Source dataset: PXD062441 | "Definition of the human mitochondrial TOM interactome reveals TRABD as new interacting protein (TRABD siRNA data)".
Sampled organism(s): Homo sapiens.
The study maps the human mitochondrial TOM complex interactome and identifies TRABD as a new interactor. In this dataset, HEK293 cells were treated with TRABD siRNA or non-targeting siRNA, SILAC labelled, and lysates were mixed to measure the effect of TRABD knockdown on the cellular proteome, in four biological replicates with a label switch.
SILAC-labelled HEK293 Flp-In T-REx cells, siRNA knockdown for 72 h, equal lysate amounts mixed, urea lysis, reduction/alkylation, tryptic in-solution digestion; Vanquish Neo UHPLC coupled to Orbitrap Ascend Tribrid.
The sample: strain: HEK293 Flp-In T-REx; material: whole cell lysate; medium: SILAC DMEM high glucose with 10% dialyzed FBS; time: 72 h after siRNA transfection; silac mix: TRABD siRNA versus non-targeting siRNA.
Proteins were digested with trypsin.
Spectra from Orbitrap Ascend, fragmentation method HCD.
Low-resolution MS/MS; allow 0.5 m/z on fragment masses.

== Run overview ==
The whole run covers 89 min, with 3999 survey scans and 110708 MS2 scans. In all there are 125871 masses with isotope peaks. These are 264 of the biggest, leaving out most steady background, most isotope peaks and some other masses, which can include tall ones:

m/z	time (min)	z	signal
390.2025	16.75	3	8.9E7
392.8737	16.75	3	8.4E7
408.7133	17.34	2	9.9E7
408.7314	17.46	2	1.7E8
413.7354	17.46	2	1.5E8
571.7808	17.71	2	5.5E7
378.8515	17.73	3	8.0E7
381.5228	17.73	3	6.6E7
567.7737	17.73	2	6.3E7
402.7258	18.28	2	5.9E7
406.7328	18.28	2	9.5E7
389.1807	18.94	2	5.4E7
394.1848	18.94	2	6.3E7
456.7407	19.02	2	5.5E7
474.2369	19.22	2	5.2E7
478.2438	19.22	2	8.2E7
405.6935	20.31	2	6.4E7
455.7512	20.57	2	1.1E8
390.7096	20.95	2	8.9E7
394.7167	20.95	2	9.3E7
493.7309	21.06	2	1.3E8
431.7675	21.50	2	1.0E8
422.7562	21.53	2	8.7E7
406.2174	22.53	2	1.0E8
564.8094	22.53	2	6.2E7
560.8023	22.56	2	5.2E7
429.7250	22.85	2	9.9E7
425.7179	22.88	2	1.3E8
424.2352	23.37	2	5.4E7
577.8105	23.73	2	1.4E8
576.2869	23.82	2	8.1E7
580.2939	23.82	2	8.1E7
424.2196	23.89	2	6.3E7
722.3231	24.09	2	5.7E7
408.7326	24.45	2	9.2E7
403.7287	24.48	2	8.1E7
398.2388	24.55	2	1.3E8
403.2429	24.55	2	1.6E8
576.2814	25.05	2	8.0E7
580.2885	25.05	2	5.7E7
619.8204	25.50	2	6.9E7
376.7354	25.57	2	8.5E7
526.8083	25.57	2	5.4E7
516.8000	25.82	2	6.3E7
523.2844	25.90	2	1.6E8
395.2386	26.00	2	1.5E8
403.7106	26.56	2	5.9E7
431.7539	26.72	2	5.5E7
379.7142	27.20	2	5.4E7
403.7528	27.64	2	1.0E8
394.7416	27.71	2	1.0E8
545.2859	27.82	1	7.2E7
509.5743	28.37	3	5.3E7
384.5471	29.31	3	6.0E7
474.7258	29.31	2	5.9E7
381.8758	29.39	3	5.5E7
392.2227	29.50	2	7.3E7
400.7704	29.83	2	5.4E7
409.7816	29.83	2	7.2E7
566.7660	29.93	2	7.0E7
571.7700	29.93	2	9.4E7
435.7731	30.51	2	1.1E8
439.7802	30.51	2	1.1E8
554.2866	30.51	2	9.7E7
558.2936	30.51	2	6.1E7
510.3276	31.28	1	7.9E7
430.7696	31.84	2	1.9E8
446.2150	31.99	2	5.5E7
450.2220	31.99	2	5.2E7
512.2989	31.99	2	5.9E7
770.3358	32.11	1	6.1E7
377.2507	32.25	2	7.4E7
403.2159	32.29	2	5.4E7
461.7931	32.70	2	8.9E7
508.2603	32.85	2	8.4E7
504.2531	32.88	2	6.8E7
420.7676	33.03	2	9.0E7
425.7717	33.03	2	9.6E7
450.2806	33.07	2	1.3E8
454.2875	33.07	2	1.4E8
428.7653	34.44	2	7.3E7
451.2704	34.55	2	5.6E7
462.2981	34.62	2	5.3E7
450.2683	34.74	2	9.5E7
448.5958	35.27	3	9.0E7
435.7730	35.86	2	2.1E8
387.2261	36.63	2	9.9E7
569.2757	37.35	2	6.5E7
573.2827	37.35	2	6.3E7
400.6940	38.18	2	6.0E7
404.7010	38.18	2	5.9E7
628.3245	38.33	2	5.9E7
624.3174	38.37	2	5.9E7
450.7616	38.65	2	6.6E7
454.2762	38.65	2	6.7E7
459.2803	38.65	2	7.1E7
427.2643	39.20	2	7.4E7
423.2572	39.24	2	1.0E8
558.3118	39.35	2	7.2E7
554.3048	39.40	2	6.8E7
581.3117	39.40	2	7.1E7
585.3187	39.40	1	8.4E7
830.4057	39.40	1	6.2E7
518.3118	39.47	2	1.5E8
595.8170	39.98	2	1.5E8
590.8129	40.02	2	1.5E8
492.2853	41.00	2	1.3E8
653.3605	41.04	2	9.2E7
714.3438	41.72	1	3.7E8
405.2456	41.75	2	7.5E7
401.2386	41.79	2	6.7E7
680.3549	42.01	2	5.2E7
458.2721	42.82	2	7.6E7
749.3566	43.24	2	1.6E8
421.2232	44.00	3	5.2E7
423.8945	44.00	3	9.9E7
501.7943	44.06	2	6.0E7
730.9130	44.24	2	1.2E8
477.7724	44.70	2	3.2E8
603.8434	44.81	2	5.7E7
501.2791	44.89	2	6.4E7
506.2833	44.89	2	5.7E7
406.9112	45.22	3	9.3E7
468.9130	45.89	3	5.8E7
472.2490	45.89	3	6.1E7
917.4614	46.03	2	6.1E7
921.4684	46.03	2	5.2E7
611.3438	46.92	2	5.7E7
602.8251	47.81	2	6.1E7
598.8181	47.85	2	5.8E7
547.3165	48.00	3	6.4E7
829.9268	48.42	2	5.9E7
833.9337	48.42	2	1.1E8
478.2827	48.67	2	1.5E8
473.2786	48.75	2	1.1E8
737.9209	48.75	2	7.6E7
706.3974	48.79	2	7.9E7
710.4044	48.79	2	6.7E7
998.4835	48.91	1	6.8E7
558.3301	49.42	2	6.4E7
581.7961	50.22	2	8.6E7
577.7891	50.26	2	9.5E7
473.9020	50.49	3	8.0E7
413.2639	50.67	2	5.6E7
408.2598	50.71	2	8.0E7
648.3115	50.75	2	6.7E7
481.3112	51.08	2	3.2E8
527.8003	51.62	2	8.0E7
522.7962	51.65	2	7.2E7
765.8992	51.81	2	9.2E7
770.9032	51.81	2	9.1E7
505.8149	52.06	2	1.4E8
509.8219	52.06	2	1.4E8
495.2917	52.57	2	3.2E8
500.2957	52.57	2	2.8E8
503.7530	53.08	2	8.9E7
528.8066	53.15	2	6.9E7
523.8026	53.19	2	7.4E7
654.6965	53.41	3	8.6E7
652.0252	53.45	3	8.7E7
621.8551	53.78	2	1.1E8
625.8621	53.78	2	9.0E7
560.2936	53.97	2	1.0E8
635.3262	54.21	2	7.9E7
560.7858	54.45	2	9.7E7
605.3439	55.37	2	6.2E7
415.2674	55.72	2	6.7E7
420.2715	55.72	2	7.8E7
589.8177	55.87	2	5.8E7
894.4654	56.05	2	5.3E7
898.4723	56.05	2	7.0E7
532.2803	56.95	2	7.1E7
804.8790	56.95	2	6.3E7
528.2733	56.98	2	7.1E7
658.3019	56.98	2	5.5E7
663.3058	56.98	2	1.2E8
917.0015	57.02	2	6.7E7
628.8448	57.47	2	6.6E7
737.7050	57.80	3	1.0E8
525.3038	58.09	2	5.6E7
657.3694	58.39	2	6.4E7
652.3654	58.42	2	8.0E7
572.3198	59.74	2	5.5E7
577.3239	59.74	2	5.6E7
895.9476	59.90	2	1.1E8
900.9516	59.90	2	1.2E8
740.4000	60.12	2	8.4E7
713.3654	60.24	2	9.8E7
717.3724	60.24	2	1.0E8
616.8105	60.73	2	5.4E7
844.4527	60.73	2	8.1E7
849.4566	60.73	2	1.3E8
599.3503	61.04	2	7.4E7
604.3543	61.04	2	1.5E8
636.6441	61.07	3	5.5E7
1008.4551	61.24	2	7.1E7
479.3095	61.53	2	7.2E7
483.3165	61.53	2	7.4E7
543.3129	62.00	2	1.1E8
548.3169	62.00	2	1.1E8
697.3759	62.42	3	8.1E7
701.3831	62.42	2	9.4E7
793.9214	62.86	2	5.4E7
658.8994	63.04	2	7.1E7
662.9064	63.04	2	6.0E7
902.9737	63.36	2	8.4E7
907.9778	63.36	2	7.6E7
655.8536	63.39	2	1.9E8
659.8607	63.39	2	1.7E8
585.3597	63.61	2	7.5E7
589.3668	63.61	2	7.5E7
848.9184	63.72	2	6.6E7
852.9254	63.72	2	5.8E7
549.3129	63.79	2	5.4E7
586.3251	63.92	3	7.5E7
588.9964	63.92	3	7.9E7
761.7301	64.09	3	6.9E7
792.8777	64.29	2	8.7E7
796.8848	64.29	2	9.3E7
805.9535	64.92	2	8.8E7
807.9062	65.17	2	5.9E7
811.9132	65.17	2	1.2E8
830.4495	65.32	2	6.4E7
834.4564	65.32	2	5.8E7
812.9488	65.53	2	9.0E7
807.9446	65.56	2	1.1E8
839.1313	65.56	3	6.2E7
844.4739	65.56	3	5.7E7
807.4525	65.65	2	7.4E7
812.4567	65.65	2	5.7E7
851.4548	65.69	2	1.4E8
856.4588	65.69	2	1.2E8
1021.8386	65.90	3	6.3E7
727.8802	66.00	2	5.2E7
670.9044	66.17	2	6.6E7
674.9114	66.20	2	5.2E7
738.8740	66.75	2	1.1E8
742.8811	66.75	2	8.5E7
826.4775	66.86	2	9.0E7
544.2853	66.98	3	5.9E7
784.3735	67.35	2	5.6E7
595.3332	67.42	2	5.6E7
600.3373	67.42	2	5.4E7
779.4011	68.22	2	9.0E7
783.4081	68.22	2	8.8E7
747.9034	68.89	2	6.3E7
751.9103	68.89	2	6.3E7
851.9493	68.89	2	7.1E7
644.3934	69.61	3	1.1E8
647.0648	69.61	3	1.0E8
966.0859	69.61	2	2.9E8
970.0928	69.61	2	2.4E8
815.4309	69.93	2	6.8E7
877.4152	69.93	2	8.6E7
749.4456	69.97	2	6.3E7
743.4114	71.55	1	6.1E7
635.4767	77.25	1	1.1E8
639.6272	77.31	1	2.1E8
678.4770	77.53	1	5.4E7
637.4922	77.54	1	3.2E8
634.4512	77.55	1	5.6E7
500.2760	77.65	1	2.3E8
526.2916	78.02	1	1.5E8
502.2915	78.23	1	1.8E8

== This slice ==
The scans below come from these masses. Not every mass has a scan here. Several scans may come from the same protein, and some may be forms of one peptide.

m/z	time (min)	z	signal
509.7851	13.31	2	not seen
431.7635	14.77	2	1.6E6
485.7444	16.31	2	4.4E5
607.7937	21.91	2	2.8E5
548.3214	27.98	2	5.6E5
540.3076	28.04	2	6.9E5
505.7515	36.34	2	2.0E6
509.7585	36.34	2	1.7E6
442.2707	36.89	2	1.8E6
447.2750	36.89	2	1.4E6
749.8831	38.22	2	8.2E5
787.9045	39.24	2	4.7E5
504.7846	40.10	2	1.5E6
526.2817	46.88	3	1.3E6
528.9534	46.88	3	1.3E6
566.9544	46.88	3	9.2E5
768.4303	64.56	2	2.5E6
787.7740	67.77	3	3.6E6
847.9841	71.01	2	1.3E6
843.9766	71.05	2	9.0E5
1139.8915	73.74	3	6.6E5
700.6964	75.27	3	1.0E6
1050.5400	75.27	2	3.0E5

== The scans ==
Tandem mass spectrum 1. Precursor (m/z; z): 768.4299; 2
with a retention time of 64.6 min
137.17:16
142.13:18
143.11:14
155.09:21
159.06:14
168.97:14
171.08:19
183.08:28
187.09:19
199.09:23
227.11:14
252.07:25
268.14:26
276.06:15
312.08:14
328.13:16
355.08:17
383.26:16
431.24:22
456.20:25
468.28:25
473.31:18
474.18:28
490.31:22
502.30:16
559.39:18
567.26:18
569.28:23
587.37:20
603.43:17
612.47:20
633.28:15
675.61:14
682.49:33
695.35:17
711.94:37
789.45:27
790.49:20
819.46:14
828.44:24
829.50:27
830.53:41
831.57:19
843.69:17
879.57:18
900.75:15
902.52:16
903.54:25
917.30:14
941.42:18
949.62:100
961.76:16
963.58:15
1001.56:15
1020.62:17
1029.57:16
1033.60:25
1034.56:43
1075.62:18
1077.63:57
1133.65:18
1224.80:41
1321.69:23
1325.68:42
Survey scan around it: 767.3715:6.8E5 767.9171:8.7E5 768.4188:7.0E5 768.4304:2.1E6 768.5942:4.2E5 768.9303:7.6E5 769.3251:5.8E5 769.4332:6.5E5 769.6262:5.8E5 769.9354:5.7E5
Fragment matches:
ion	m/z
y1-H2O	137.17
y1	155.09
a2	183.08
y2	268.14
b3	312.08
y3	383.26
a4	431.24
a6	559.39
b6-H2O	569.28
b6	587.37
y13 2+	711.94
b9	941.42
y8	949.62
y9	1020.62
y10	1077.63
y11	1224.80
y12	1325.68
Matches:
#1 LPTFGAPEQLVDLK[Label:13C(6)15N(2)]: 99%

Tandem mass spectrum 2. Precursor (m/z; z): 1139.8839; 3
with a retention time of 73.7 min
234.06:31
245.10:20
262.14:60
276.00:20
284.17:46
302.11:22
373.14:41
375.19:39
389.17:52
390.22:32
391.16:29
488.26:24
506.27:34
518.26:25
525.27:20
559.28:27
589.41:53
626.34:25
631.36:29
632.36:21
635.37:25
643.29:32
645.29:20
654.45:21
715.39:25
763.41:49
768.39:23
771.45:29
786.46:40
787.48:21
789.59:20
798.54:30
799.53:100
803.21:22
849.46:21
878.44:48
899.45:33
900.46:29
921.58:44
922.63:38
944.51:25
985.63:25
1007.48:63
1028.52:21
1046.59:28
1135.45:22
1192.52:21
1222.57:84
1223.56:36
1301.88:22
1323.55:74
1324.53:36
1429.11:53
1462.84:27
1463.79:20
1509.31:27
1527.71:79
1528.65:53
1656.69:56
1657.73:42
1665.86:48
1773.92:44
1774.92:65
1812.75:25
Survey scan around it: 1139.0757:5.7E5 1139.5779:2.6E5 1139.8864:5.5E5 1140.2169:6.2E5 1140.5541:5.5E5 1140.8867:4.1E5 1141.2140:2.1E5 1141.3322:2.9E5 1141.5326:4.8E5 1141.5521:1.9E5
Fragment matches:
ion	m/z
y2-NH3	245.10
y2	262.14
y3	375.19
b3	389.17
b4 or y4-H2O	488.26
y4	506.27
y5	635.37
y6	763.41
b7-H2O	771.45
b7	789.59
b16 2+	803.21
y7	878.44
y8	1007.48
b10-H2O	1028.52
b10	1046.59
y9	1135.45
y10	1222.57
y10 isotope	1223.56
y11	1323.55
y11 isotope	1324.53
y13	1527.71
y13 isotope	1528.65
y14	1656.69
y14 isotope	1657.73
y16	1812.75
Matches:
#1 LFQVSTLDAALSGTLSGVEGFTSQEDQEMLSR isolated at M+1: 80%
#2 another sequence or form: 20%

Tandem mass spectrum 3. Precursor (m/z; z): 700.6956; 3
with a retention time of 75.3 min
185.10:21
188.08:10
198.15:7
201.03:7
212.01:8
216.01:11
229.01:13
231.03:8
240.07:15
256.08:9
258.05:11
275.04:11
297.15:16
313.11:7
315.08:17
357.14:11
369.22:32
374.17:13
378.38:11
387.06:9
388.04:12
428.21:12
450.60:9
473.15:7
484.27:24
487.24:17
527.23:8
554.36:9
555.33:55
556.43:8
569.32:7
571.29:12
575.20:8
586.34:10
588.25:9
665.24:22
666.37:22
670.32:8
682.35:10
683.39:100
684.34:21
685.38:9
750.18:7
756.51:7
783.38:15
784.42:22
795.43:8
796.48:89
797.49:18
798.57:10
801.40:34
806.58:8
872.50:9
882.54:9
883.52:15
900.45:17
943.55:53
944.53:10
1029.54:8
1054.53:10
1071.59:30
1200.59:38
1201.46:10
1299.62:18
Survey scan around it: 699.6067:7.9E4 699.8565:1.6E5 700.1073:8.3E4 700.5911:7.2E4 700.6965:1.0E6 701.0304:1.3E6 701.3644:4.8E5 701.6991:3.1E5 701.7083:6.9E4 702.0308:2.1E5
Fragment matches:
ion	m/z
y1	185.10
a2	188.08
b2-H2O	198.15
b2	216.01
y2	256.08
b3-H2O	297.15
b3	315.08
y3	369.22
b4	428.21
y4	484.27
y9-H2O 2+	527.23
y5	555.33
y5 isotope	556.43
b5-NH3	571.29
b5	588.25
y6-NH3	666.37
y6	683.39
b7-H2O	783.38
b7-NH3	784.42
y7	796.48
y7 isotope	797.49
b7	801.40
a8	872.50
b8-H2O	882.54
b8-NH3	883.52
b8	900.45
y8	943.55
y8 isotope	944.53
b9	1029.54
y9-NH3	1054.53
y9	1071.59
y10	1200.59
y10 isotope	1201.46
y11	1299.62
Matches:
#1 NTVLC[Carbamidomethyl]NVVEQFLQADLAR[Label:13C(6)15N(4)]: 99%

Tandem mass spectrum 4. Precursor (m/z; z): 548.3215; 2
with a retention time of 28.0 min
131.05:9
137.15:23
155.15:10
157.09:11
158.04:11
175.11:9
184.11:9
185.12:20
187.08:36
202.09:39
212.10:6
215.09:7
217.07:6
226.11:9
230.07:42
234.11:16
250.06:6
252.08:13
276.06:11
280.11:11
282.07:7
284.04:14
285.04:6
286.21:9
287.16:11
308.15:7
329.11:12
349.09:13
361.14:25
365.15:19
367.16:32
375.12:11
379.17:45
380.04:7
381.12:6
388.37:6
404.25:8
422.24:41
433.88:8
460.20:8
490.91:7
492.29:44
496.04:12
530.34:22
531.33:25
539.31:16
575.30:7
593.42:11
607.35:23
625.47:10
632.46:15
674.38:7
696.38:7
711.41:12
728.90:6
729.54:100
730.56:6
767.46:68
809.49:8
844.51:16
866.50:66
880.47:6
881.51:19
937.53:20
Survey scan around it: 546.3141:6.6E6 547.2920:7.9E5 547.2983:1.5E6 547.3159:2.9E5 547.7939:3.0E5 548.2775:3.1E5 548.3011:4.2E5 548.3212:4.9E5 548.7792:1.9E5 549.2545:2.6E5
Fragment matches:
ion	m/z
y1-H2O	137.15
y1	155.15
y2	226.11
b2-H2O	234.11
b2	252.08
b3-H2O	349.09
y7 2+	365.15
b3	367.16
y4-H2O	404.25
y4	422.24
y9 2+	490.91
precursor-H2O 2+	539.31
y6	632.46
b6	674.38
y7	729.54
y7 isotope	730.56
y8	844.51
Matches:
#1 DK[Label:13C(6)15N(2)]DPPIPVAK[Label:13C(6)15N(2)]: 99%

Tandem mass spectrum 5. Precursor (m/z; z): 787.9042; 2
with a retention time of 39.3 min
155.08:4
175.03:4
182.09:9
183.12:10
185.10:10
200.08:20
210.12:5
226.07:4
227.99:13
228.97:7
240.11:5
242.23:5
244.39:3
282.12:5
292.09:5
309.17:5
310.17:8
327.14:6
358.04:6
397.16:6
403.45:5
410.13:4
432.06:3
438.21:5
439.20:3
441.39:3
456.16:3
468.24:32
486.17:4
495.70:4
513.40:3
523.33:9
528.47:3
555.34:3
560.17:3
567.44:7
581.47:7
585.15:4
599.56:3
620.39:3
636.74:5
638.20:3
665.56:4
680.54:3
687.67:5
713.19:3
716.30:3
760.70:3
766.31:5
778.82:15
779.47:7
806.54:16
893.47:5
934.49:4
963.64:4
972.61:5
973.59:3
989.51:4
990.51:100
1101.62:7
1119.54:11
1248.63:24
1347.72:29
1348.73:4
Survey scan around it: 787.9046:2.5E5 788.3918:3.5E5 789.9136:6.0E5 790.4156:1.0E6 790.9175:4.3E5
Fragment matches:
ion	m/z
y1	185.10
a2	200.08
b2-H2O	210.12
b2	227.99
y2-H2O	282.12
b3-H2O	309.17
b3-NH3	310.17
b3	327.14
b4-H2O	438.21
b4	456.16
y4	468.24
y5	581.47
b5	585.15
precursor-H2O 2+	778.82
y7	806.54
y8	893.47
y9	990.51
y10-H2O	1101.62
y10	1119.54
y11	1248.63
y12	1347.72
y12 isotope	1348.73
Matches:
#1 QVVEEPSPQLPADR[Label:13C(6)15N(4)]: 99%

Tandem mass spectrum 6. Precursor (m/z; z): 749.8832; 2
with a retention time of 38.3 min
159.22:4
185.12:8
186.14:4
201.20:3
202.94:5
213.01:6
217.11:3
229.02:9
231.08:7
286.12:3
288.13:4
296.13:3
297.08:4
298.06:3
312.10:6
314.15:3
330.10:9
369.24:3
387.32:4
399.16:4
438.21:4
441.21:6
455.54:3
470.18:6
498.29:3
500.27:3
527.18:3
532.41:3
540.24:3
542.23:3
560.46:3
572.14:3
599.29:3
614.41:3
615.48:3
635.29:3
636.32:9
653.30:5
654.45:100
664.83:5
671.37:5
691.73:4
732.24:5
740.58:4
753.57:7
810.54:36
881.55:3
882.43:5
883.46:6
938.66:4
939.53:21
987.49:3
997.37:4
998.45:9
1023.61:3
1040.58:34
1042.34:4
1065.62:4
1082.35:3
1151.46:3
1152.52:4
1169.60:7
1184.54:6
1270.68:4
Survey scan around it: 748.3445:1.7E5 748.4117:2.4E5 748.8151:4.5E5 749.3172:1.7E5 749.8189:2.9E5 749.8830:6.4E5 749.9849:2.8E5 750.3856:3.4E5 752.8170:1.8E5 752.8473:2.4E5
Fragment matches:
ion	m/z
y1	185.12
a2	201.20
b2	229.02
b3-H2O	312.10
b3	330.10
y3	369.24
b4-H2O	441.21
a5	532.41
y5-NH3	540.24
b5-H2O	542.23
b5	560.46
y6-H2O or y12 2+	636.32
y6	654.45
b6-H2O	671.37
y7	753.57
y8	810.54
y9	939.53
y10-NH3	1023.61
y10	1040.58
y11-NH3	1152.52
y11	1169.60
y12	1270.68
Matches:
#1 LDTETEGVPSTAIR[Label:13C(6)15N(4)]: 99%

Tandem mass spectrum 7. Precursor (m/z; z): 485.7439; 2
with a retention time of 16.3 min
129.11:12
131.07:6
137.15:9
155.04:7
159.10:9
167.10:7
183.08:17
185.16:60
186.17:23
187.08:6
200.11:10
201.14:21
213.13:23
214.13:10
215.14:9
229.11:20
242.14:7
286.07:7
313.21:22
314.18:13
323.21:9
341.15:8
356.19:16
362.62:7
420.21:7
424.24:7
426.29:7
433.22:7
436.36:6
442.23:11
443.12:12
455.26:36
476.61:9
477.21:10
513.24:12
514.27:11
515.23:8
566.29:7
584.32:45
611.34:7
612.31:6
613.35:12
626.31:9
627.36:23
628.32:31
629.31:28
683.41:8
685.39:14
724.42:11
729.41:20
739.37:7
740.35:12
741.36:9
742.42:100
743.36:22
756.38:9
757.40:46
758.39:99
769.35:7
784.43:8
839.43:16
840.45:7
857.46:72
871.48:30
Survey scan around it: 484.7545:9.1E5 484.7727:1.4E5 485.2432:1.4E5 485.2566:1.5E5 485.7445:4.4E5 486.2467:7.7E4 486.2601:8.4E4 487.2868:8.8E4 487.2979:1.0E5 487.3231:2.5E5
Fragment matches:
ion	m/z
y1-H2O	167.10
y1	185.16
a2	201.14
b2	229.11
y2	242.14
b3	286.07
y3	356.19
y8-H2O 2+	420.21
y4	455.26
y5-H2O	566.29
y5	584.32
y6	685.39
y7-H2O	724.42
b7	729.41
y7	742.42
y7 isotope	743.36
b8-NH3	769.35
y8-H2O	839.43
y8	857.46
Matches:
#1 LDGTEVNGR[Label:13C(6)15N(4)]: 99%

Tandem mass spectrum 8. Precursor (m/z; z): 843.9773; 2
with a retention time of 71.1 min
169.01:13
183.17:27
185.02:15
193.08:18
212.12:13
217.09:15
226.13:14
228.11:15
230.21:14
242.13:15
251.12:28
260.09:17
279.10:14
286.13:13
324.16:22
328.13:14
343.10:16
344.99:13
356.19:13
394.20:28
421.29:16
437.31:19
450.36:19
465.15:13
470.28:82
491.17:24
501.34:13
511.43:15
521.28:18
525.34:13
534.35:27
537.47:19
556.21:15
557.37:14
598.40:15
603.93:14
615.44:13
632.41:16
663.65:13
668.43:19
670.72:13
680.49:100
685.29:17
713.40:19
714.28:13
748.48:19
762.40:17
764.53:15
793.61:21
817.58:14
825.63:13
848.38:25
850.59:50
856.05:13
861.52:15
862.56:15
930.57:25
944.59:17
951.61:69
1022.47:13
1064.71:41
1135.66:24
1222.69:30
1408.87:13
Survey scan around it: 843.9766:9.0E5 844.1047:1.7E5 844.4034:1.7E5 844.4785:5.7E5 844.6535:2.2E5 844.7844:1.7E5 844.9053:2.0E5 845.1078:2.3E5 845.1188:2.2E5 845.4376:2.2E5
Fragment matches:
ion	m/z
y2-H2O	242.13
a2	251.12
y2	260.09
b2	279.10
y3-NH3	356.19
b3	394.20
a4	437.31
b4	465.15
y4	470.28
y6	680.49
y7	793.61
y8	850.59
y9	951.61
y10	1064.71
y11	1135.66
y12	1222.69
y14	1408.87
Matches:
#1 FMDASALTGIPLPLIK: 99%

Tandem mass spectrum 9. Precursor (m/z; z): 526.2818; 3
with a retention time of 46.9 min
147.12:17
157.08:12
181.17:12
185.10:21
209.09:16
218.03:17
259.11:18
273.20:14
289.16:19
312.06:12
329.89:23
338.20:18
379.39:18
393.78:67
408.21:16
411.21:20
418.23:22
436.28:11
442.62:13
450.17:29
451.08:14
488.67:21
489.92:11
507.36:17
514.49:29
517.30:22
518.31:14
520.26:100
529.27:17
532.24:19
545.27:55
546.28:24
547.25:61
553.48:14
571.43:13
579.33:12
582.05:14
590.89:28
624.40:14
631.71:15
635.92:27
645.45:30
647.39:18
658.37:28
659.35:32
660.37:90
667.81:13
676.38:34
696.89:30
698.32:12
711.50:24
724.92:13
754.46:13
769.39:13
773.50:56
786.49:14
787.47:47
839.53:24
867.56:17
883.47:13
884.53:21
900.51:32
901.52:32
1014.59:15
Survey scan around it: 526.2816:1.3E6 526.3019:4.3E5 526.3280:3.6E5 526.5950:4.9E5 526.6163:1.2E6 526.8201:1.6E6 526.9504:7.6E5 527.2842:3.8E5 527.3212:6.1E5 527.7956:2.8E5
Fragment matches:
ion	m/z
y1	147.12
b2-NH3	209.09
y2	218.03
y3	289.16
b7-H2O 2+	393.78
b4-H2O	408.21
y4	418.23
precursor-H2O 3+	520.26
y5-H2O	529.27
b5-H2O	545.27
y5	547.25
b10-H2O 2+	571.43
b11-H2O 2+	635.92
b6-H2O	658.37
b6-NH3	659.35
y6	660.37
b6 or y12 2+	676.38
y13 2+	724.92
y7	773.50
y8-NH3	884.53
y8	901.52
y9	1014.59
Matches:
#1 QPAEHLQLLEEAAK: 99%

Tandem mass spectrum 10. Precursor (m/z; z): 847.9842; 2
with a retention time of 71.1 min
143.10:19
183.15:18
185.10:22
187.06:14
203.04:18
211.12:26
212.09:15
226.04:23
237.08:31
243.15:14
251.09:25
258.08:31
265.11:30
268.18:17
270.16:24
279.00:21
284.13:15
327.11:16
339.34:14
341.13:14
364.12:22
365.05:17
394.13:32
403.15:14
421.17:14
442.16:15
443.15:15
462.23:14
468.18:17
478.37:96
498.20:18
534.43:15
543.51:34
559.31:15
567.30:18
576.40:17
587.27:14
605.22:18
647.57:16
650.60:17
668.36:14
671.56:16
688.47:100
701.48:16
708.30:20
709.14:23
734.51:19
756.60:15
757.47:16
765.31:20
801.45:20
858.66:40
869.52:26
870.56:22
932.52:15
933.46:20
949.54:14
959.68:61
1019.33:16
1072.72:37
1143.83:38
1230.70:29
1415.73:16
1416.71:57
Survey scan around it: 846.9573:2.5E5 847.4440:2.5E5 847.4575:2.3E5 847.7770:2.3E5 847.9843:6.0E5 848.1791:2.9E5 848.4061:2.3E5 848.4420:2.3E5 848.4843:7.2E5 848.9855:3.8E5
Relative to scan 8, this peptide measures about 8.01 Da heavier. Recurring here: that scan's b2 and b3. Shifted by that mass: scan 8's y2 to 268.18, y4 to 478.37, y6 to 688.47, y7 to 801.45, y8 to 858.66.
Fragment matches:
ion	m/z
a2	251.09
y2	268.18
b2	279.00
b3	394.13
y4	478.37
b6-H2O	605.22
y6	688.47
a7	708.30
y14 2+	709.14
y7	801.45
y8	858.66
y9	959.68
y10	1072.72
y11	1143.83
y12	1230.70
y14	1416.71
Matches:
#1 FMDASALTGIPLPLIK[Label:13C(6)15N(2)]: 99%

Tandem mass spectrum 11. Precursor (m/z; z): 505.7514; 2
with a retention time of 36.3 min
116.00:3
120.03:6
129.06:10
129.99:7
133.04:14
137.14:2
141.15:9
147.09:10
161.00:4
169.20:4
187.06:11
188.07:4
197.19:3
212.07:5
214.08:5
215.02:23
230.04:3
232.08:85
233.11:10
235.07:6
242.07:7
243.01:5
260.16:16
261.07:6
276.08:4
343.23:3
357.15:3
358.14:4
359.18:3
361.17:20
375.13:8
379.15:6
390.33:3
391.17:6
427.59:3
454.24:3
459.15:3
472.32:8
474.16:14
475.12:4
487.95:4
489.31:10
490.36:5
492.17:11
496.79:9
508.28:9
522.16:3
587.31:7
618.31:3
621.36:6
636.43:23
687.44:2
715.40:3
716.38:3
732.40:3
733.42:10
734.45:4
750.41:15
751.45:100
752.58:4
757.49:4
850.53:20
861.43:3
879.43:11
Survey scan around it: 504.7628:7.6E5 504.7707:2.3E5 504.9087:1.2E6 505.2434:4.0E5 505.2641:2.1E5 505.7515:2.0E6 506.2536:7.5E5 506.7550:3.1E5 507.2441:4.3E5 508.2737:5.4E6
Fragment matches:
ion	m/z
immonium F	120.03
y1-H2O	129.06
a1	133.04
y1	147.09
a2	232.08
b2 or y2	260.16
y3-H2O	343.23
b3-H2O	357.15
y3	361.17
b3	375.13
y4-NH3	472.32
y4	489.31
precursor-H2O 2+	496.79
b4	522.16
y5-H2O	618.31
y5	636.43
y6-H2O or b6-H2O	733.42
y6	751.45
y6 isotope	752.58
y7	850.53
Matches:
#1 C[Carbamidomethyl]VDFQTLK: 99%

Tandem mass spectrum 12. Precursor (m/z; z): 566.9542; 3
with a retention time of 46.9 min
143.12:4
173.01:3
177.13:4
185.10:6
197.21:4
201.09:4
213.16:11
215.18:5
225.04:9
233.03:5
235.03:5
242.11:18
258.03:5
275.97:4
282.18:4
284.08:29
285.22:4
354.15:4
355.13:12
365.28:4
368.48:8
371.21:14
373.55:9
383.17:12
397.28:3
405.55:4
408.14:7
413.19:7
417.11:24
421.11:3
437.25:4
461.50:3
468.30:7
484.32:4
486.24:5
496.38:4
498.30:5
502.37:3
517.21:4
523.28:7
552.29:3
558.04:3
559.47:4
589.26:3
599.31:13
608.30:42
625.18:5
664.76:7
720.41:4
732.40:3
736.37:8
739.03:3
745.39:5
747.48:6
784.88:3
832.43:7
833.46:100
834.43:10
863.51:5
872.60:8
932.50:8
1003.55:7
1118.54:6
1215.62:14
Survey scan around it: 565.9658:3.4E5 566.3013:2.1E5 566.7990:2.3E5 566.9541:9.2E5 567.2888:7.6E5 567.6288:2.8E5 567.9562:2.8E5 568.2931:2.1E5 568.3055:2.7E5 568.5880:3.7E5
Fragment matches:
ion	m/z
y1	185.10
b2	242.11
y2	282.18
b3-NH3	354.15
b3	371.21
y10 3+	373.55
y3	413.19
y7 2+	417.11
b4	484.32
y9 2+	502.37
y5	599.31
y11 2+	608.30
y6	736.37
y7	833.46
y7 isotope	834.43
y8	932.50
y9	1003.55
y10	1118.54
y11	1215.62
Matches:
#1 LQELPDAVPHGEMPR[Label:13C(6)15N(4)]: 99%

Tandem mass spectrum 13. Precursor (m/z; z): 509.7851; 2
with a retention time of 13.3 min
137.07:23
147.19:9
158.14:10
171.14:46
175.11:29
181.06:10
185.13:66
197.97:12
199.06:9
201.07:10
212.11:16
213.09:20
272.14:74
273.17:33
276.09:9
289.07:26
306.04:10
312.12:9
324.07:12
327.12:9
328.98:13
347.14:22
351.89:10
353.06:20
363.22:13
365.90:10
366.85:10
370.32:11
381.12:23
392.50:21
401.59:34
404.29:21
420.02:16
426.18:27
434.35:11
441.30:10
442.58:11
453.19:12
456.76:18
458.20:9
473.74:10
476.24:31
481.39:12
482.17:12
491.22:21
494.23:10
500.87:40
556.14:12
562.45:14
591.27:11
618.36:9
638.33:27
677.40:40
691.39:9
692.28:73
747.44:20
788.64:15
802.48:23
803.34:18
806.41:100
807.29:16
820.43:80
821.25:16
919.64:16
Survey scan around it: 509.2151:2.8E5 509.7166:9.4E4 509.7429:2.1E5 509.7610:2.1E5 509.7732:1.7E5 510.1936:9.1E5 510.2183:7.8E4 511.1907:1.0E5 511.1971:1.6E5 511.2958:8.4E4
Fragment matches:
ion	m/z
y1 or a2	185.13
b2	213.09
y2	272.14
y3-NH3	312.12
y4	426.18
y8 2+	453.19
precursor-H2O 2+	500.87
y5	562.45
y6	677.40
b7	747.44
y7	806.41
y7 isotope	807.29
Matches:
#1 LVEDK[Label:13C(6)15N(2)]PGSR[Label:13C(6)15N(4)]: 99%

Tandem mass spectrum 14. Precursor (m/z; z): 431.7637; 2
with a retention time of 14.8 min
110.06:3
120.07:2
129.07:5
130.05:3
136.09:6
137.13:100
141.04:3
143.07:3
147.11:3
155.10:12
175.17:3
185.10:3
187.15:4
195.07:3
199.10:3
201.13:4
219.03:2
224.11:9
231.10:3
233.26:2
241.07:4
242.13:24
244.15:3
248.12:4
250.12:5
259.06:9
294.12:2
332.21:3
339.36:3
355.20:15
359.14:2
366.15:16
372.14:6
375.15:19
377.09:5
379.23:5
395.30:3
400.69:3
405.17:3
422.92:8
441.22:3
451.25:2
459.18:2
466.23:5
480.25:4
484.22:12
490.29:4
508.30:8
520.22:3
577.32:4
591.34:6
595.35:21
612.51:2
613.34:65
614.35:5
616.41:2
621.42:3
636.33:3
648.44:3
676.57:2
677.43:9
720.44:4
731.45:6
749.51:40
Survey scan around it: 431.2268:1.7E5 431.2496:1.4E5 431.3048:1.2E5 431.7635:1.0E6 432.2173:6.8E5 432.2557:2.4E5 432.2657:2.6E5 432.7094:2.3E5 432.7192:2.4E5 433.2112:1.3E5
Fragment matches:
ion	m/z
y1-H2O	137.13
y1	155.10
y2-H2O	224.11
y2	242.13
b2	250.12
y3	355.20
b3	379.23
precursor-H2O 2+	422.92
y4-H2O	466.23
y4	484.22
b4-H2O	490.29
b4	508.30
y5-H2O	595.35
y5	613.34
y5 isotope	614.35
b5	621.42
Matches:
#1 K[Label:13C(6)15N(2)]IEELSK[Label:13C(6)15N(2)]: 45%
#2 K[Label:13C(6)15N(2)]LEELSK[Label:13C(6)15N(2)]: 45%
#3 IK[Label:13C(6)15N(2)]EELSK[Label:13C(6)15N(2)]: 10%

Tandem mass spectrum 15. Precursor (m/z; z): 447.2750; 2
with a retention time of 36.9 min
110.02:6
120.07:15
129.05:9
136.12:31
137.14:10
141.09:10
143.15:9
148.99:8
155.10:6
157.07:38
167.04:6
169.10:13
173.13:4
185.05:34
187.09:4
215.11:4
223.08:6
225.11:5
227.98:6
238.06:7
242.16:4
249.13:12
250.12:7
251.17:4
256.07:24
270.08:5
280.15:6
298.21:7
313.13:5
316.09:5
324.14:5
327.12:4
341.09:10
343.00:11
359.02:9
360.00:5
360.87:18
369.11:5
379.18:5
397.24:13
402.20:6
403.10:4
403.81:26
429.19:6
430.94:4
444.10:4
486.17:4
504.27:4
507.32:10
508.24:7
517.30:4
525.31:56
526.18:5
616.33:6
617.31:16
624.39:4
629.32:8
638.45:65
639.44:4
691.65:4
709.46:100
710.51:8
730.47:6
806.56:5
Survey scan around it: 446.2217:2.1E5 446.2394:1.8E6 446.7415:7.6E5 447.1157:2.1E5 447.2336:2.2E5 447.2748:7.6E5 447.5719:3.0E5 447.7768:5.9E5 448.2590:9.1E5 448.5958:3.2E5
Fragment matches:
ion	m/z
a2	157.07
y1 or b2	185.05
b3-H2O	238.06
b3	256.07
y2-H2O	280.15
y2	298.21
b4	369.11
y3	397.24
y7 2+	403.81
y4-H2O	507.32
y4	525.31
y4 isotope	526.18
y5	638.45
y5 isotope	639.44
y6	709.46
y6 isotope	710.51
y7	806.56
Matches:
#1 SPALQVLR[Label:13C(6)15N(4)]: 99%

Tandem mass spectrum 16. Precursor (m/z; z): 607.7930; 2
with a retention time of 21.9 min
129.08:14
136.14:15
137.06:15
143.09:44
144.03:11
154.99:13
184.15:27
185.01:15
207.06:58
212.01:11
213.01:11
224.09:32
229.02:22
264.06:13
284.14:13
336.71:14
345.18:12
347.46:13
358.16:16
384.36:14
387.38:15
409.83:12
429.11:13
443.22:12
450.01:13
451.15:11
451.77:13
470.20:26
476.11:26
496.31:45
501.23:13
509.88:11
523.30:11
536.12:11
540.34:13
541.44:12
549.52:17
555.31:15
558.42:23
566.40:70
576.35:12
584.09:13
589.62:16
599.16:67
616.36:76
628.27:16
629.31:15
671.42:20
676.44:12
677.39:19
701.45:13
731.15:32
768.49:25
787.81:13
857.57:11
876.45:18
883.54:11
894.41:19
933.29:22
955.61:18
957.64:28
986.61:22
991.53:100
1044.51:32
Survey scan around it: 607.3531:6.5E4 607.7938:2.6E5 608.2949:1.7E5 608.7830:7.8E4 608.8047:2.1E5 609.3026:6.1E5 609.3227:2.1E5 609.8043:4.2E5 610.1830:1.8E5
Fragment matches:
ion	m/z
immonium Y	136.14
b2-NH3	207.06
b2	224.09
y2-H2O	264.06
y8 2+	496.31
y5	616.36
y6	731.15
b7	876.45
y7	894.41
b8	933.29
y8	991.53
Matches:
#1 GR[Label:13C(6)15N(4)]PYDYNGPR[Label:13C(6)15N(4)]: 99%

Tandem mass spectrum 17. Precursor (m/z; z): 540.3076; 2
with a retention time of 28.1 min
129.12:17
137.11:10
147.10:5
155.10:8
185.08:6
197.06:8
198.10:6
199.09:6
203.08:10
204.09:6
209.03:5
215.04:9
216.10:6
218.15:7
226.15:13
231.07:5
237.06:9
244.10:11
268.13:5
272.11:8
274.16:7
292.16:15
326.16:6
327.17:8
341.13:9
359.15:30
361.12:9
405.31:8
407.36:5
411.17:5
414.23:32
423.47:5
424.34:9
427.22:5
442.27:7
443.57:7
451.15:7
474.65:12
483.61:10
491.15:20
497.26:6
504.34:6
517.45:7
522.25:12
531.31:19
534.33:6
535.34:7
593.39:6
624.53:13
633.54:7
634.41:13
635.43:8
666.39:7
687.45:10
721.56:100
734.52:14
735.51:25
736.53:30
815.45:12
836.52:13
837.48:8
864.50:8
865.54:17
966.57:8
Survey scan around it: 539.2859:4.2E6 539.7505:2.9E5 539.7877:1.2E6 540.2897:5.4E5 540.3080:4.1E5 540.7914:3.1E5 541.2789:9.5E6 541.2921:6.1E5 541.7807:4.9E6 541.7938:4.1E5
Fragment matches:
ion	m/z
y1-H2O	129.12
y1	147.10
y2	218.15
b2-H2O	226.15
b2	244.10
b3-H2O	341.13
b3	359.15
y4	414.23
precursor-H2O 2+	531.31
b5-H2O	535.34
y6	624.53
b6	666.39
y7	721.56
y8	836.52
y8 isotope	837.48
Matches:
#1 DKDPPIPVAK: 99%

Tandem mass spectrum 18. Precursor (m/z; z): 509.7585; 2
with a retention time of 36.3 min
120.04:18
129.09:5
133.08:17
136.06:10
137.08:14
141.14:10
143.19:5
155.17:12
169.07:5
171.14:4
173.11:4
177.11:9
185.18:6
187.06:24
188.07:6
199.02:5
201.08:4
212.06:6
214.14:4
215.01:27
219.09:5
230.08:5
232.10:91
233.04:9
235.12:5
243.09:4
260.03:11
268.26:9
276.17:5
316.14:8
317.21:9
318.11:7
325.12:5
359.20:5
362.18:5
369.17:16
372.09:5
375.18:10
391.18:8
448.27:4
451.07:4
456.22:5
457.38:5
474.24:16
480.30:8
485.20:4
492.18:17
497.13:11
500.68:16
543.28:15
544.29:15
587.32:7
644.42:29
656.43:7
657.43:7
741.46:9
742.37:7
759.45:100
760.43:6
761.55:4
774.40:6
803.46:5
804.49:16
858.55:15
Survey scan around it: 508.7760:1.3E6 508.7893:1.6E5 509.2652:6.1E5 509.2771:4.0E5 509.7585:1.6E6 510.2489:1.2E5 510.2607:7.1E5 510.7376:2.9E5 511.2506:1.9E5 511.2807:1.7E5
Against scan 11, this peptide measures about 8.01 Da heavier. Shared peaks include that scan's b3. Shifted by that mass: that scan's y1 to 155.17, y3 to 369.17, y5 to 644.42, y6 to 759.45, y7 to 858.55.
Fragment matches:
ion	m/z
immonium F	120.04
a1	133.08
y1-H2O	137.08
y1	155.17
a2	232.10
b2	260.03
y2	268.26
y3	369.17
b3	375.18
y4-NH3	480.30
precursor-H2O 2+	500.68
y5	644.42
y6-H2O	741.46
y6	759.45
y6 isotope	760.43
y7	858.55
Matches:
#1 C[Carbamidomethyl]VDFQTLK[Label:13C(6)15N(2)]: 99%

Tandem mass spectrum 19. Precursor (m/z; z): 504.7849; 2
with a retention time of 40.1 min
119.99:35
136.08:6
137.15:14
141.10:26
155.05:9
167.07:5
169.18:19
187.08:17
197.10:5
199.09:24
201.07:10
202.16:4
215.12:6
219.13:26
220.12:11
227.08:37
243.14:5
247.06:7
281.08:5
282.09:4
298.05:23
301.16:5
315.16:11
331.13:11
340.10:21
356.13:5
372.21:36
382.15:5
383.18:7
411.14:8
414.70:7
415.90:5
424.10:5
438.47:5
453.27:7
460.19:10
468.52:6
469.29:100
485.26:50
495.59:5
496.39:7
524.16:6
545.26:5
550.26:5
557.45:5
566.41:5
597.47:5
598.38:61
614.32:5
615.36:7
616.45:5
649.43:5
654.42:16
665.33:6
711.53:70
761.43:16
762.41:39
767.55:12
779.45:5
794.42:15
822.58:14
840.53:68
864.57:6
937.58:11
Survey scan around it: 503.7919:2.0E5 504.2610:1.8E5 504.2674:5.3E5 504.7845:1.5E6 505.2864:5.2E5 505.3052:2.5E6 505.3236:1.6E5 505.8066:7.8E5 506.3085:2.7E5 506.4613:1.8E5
Fragment matches:
ion	m/z
y1-H2O	137.15
a2	141.10
y1	155.05
b2	169.18
y4 2+	243.14
b3	298.05
y2	315.16
y3	372.21
b4	411.14
y8 2+	469.29
y4	485.26
y5	598.38
y6	711.53
y7-H2O	822.58
y7	840.53
y8	937.58
Matches:
#1 APEILLGC[Carbamidomethyl]K[Label:13C(6)15N(2)]: 99%

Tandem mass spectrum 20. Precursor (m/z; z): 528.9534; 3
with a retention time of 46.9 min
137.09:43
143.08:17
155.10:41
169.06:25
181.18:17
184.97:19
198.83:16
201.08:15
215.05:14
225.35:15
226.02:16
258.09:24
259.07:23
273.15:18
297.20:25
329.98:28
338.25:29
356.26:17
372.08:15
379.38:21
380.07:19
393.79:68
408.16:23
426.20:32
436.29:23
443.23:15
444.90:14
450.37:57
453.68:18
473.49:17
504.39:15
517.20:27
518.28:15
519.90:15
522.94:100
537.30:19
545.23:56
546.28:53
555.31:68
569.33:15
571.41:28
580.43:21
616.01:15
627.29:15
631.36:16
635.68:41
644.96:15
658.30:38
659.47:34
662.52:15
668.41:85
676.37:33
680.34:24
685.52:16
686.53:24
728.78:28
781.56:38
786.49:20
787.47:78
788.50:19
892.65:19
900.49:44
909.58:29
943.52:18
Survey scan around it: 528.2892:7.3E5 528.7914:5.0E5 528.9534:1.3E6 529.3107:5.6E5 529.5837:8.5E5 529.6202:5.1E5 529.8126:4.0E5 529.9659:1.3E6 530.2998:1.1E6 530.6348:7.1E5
Against scan 9, this peptide measures about 8.01 Da heavier. Shifted by that mass: scan 9's y1 to 155.10, y5 to 555.31, y6 to 668.41, y7 to 781.56, y8 to 909.58.
Fragment matches:
ion	m/z
y1-H2O	137.09
y1	155.10
y3 or b3	297.20
b7-H2O 2+	393.79
b4-H2O or y4-H2O	408.16
b4 or y4	426.20
b8-H2O 2+	450.37
precursor-H2O 3+	522.94
y5-H2O	537.30
b5-H2O	545.23
y5	555.31
b10-H2O 2+ or y10-H2O 2+	571.41
y10 2+ or b10 2+	580.43
b11 2+ or y11 2+	644.96
y6	668.41
b6	676.37
b12 2+ or y12 2+	680.34
y7	781.56
y8	909.58
Matches:
#1 QPAEHLQLLEEAAK[Label:13C(6)15N(2)]: 99%

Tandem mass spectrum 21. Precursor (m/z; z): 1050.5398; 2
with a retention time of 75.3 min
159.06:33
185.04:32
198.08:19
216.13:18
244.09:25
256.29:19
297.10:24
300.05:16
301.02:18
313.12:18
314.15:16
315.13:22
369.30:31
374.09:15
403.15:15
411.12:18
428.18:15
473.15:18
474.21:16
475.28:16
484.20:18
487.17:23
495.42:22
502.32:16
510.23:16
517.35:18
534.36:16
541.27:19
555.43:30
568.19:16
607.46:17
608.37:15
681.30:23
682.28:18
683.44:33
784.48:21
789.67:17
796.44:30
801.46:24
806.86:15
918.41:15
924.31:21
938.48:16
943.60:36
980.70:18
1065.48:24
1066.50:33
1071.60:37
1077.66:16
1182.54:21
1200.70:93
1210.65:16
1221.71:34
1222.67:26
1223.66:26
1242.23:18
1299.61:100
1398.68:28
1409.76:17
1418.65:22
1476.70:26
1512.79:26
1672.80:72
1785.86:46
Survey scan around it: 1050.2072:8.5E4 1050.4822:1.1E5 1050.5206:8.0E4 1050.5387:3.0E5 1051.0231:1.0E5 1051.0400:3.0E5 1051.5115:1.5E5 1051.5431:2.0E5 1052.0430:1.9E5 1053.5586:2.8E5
Same neutral mass as scan 3, at another charge and at about the same time. Shared peaks include that scan's y4, y5, y6, y7, y8, y9, y10 and y11.
Fragment matches:
ion	m/z
y1	185.04
b2-H2O	198.08
b2	216.13
y2	256.29
b3-H2O	297.10
b3	315.13
y3	369.30
b4-NH3	411.12
b4	428.18
y4	484.20
y5	555.43
y6	683.44
b7-NH3	784.48
y7	796.44
b7	801.46
y8	943.60
y9	1071.60
y10-H2O	1182.54
y10	1200.70
y11	1299.61
y12	1398.68
y13	1512.79
y14	1672.80
y15	1785.86
Matches:
#1 NTVLC[Carbamidomethyl]NVVEQFLQADLAR[Label:13C(6)15N(4)]: 99%

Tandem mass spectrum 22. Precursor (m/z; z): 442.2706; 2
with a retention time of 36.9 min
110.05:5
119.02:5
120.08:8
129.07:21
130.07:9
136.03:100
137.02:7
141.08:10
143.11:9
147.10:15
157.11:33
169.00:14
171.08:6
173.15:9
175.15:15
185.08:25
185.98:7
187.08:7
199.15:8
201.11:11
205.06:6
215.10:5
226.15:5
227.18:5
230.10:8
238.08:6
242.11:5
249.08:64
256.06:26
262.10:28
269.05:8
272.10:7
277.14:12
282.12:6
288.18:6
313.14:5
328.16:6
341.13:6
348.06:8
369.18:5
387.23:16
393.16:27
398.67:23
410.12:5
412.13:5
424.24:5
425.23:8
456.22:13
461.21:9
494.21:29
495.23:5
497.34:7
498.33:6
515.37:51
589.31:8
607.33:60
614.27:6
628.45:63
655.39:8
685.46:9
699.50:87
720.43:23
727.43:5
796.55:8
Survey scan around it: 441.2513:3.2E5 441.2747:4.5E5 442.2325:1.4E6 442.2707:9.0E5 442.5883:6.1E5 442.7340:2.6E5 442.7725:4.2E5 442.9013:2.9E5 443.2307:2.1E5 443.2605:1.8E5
Against scan 15, the neutral mass is about 10.01 Da lighter. Recurring here: scan 15's b3 and b4. Moved by the same mass: that scan's y2 to 288.18, y3 to 387.23, y4 to 515.37, y5 to 628.45, y6 to 699.50.
Fragment matches:
ion	m/z
a2	157.11
y1	175.15
b2	185.08
b3-H2O	238.08
b3	256.06
y2	288.18
b4	369.18
y3	387.23
b5	497.34
y4	515.37
y5	628.45
y6	699.50
y7	796.55
Matches:
#1 SPALQVLR: 99%

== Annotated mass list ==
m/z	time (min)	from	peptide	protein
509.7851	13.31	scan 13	LVEDK[Label:13C(6)15N(2)]PGSR[Label:13C(6)15N(4)]	SRSF4
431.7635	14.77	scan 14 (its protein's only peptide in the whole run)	K[Label:13C(6)15N(2)]IEELSK[Label:13C(6)15N(2)] (I or L uncertain)	OTUB2 (or a close relative) (rests on one peptide)
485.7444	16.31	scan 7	LDGTEVNGR[Label:13C(6)15N(4)]	SRSF4
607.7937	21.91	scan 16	GR[Label:13C(6)15N(4)]PYDYNGPR[Label:13C(6)15N(4)]	PDIA4
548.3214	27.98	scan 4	DK[Label:13C(6)15N(2)]DPPIPVAK[Label:13C(6)15N(2)]	PDIA4
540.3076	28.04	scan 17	DKDPPIPVAK	PDIA4
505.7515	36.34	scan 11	C[Carbamidomethyl]VDFQTLK	MCM5
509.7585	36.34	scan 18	C[Carbamidomethyl]VDFQTLK[Label:13C(6)15N(2)]	MCM5
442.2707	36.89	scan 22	SPALQVLR	PTCD3
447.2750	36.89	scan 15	SPALQVLR[Label:13C(6)15N(4)]	PTCD3
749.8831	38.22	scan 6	LDTETEGVPSTAIR[Label:13C(6)15N(4)]	CDK2
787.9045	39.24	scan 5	QVVEEPSPQLPADR[Label:13C(6)15N(4)]	MAP2K3
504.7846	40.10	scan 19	APEILLGC[Carbamidomethyl]K[Label:13C(6)15N(2)]	CDK2
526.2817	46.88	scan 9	QPAEHLQLLEEAAK	MCM5
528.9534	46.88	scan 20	QPAEHLQLLEEAAK[Label:13C(6)15N(2)]	MCM5
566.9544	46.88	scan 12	LQELPDAVPHGEMPR[Label:13C(6)15N(4)]	MCM5
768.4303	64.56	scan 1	LPTFGAPEQLVDLK[Label:13C(6)15N(2)]	TRIM25
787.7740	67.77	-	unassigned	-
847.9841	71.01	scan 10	FMDASALTGIPLPLIK[Label:13C(6)15N(2)]	CDK2
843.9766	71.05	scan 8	FMDASALTGIPLPLIK	CDK2
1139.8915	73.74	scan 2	LFQVSTLDAALSGTLSGVEGFTSQEDQEMLSR isolated at M+1 (uncertain)	MCM5, if the peptide is right
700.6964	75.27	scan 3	NTVLC[Carbamidomethyl]NVVEQFLQADLAR[Label:13C(6)15N(4)]	TRIM25
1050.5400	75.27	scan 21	NTVLC[Carbamidomethyl]NVVEQFLQADLAR[Label:13C(6)15N(4)]	TRIM25

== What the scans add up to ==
- Scans 1, 3 and 21: 2 peptides of E3 ubiquitin/ISG15 ligase TRIM25 (TRIM25, Q14258). These scans cover residues 66-83 and 403-416 of its 630 residues.
- Scans 4, 16 and 17: 2 peptides of Protein disulfide-isomerase A4 (PDIA4, P13667). These scans cover residues 110-119 and 261-270 of its 645 residues.
- Scans 6, 8, 10 and 19: 3 peptides of Cyclin-dependent kinase 2 (CDK2, P24941). These scans cover residues 37-50, 90-105 and 170-178 of its 298 residues.
- Scans 7 and 13: 2 peptides of Serine/arginine-rich splicing factor 4 (SRSF4, Q08170). These scans cover residues 160-168 and 172-180 of its 494 residues.
- Scans 9, 11, 12, 18 and 20: 3 peptides of DNA replication licensing factor MCM5 (MCM5, P33992). These scans cover residues 91-104 and 221-243 of its 734 residues. Scan 2 may belong here too.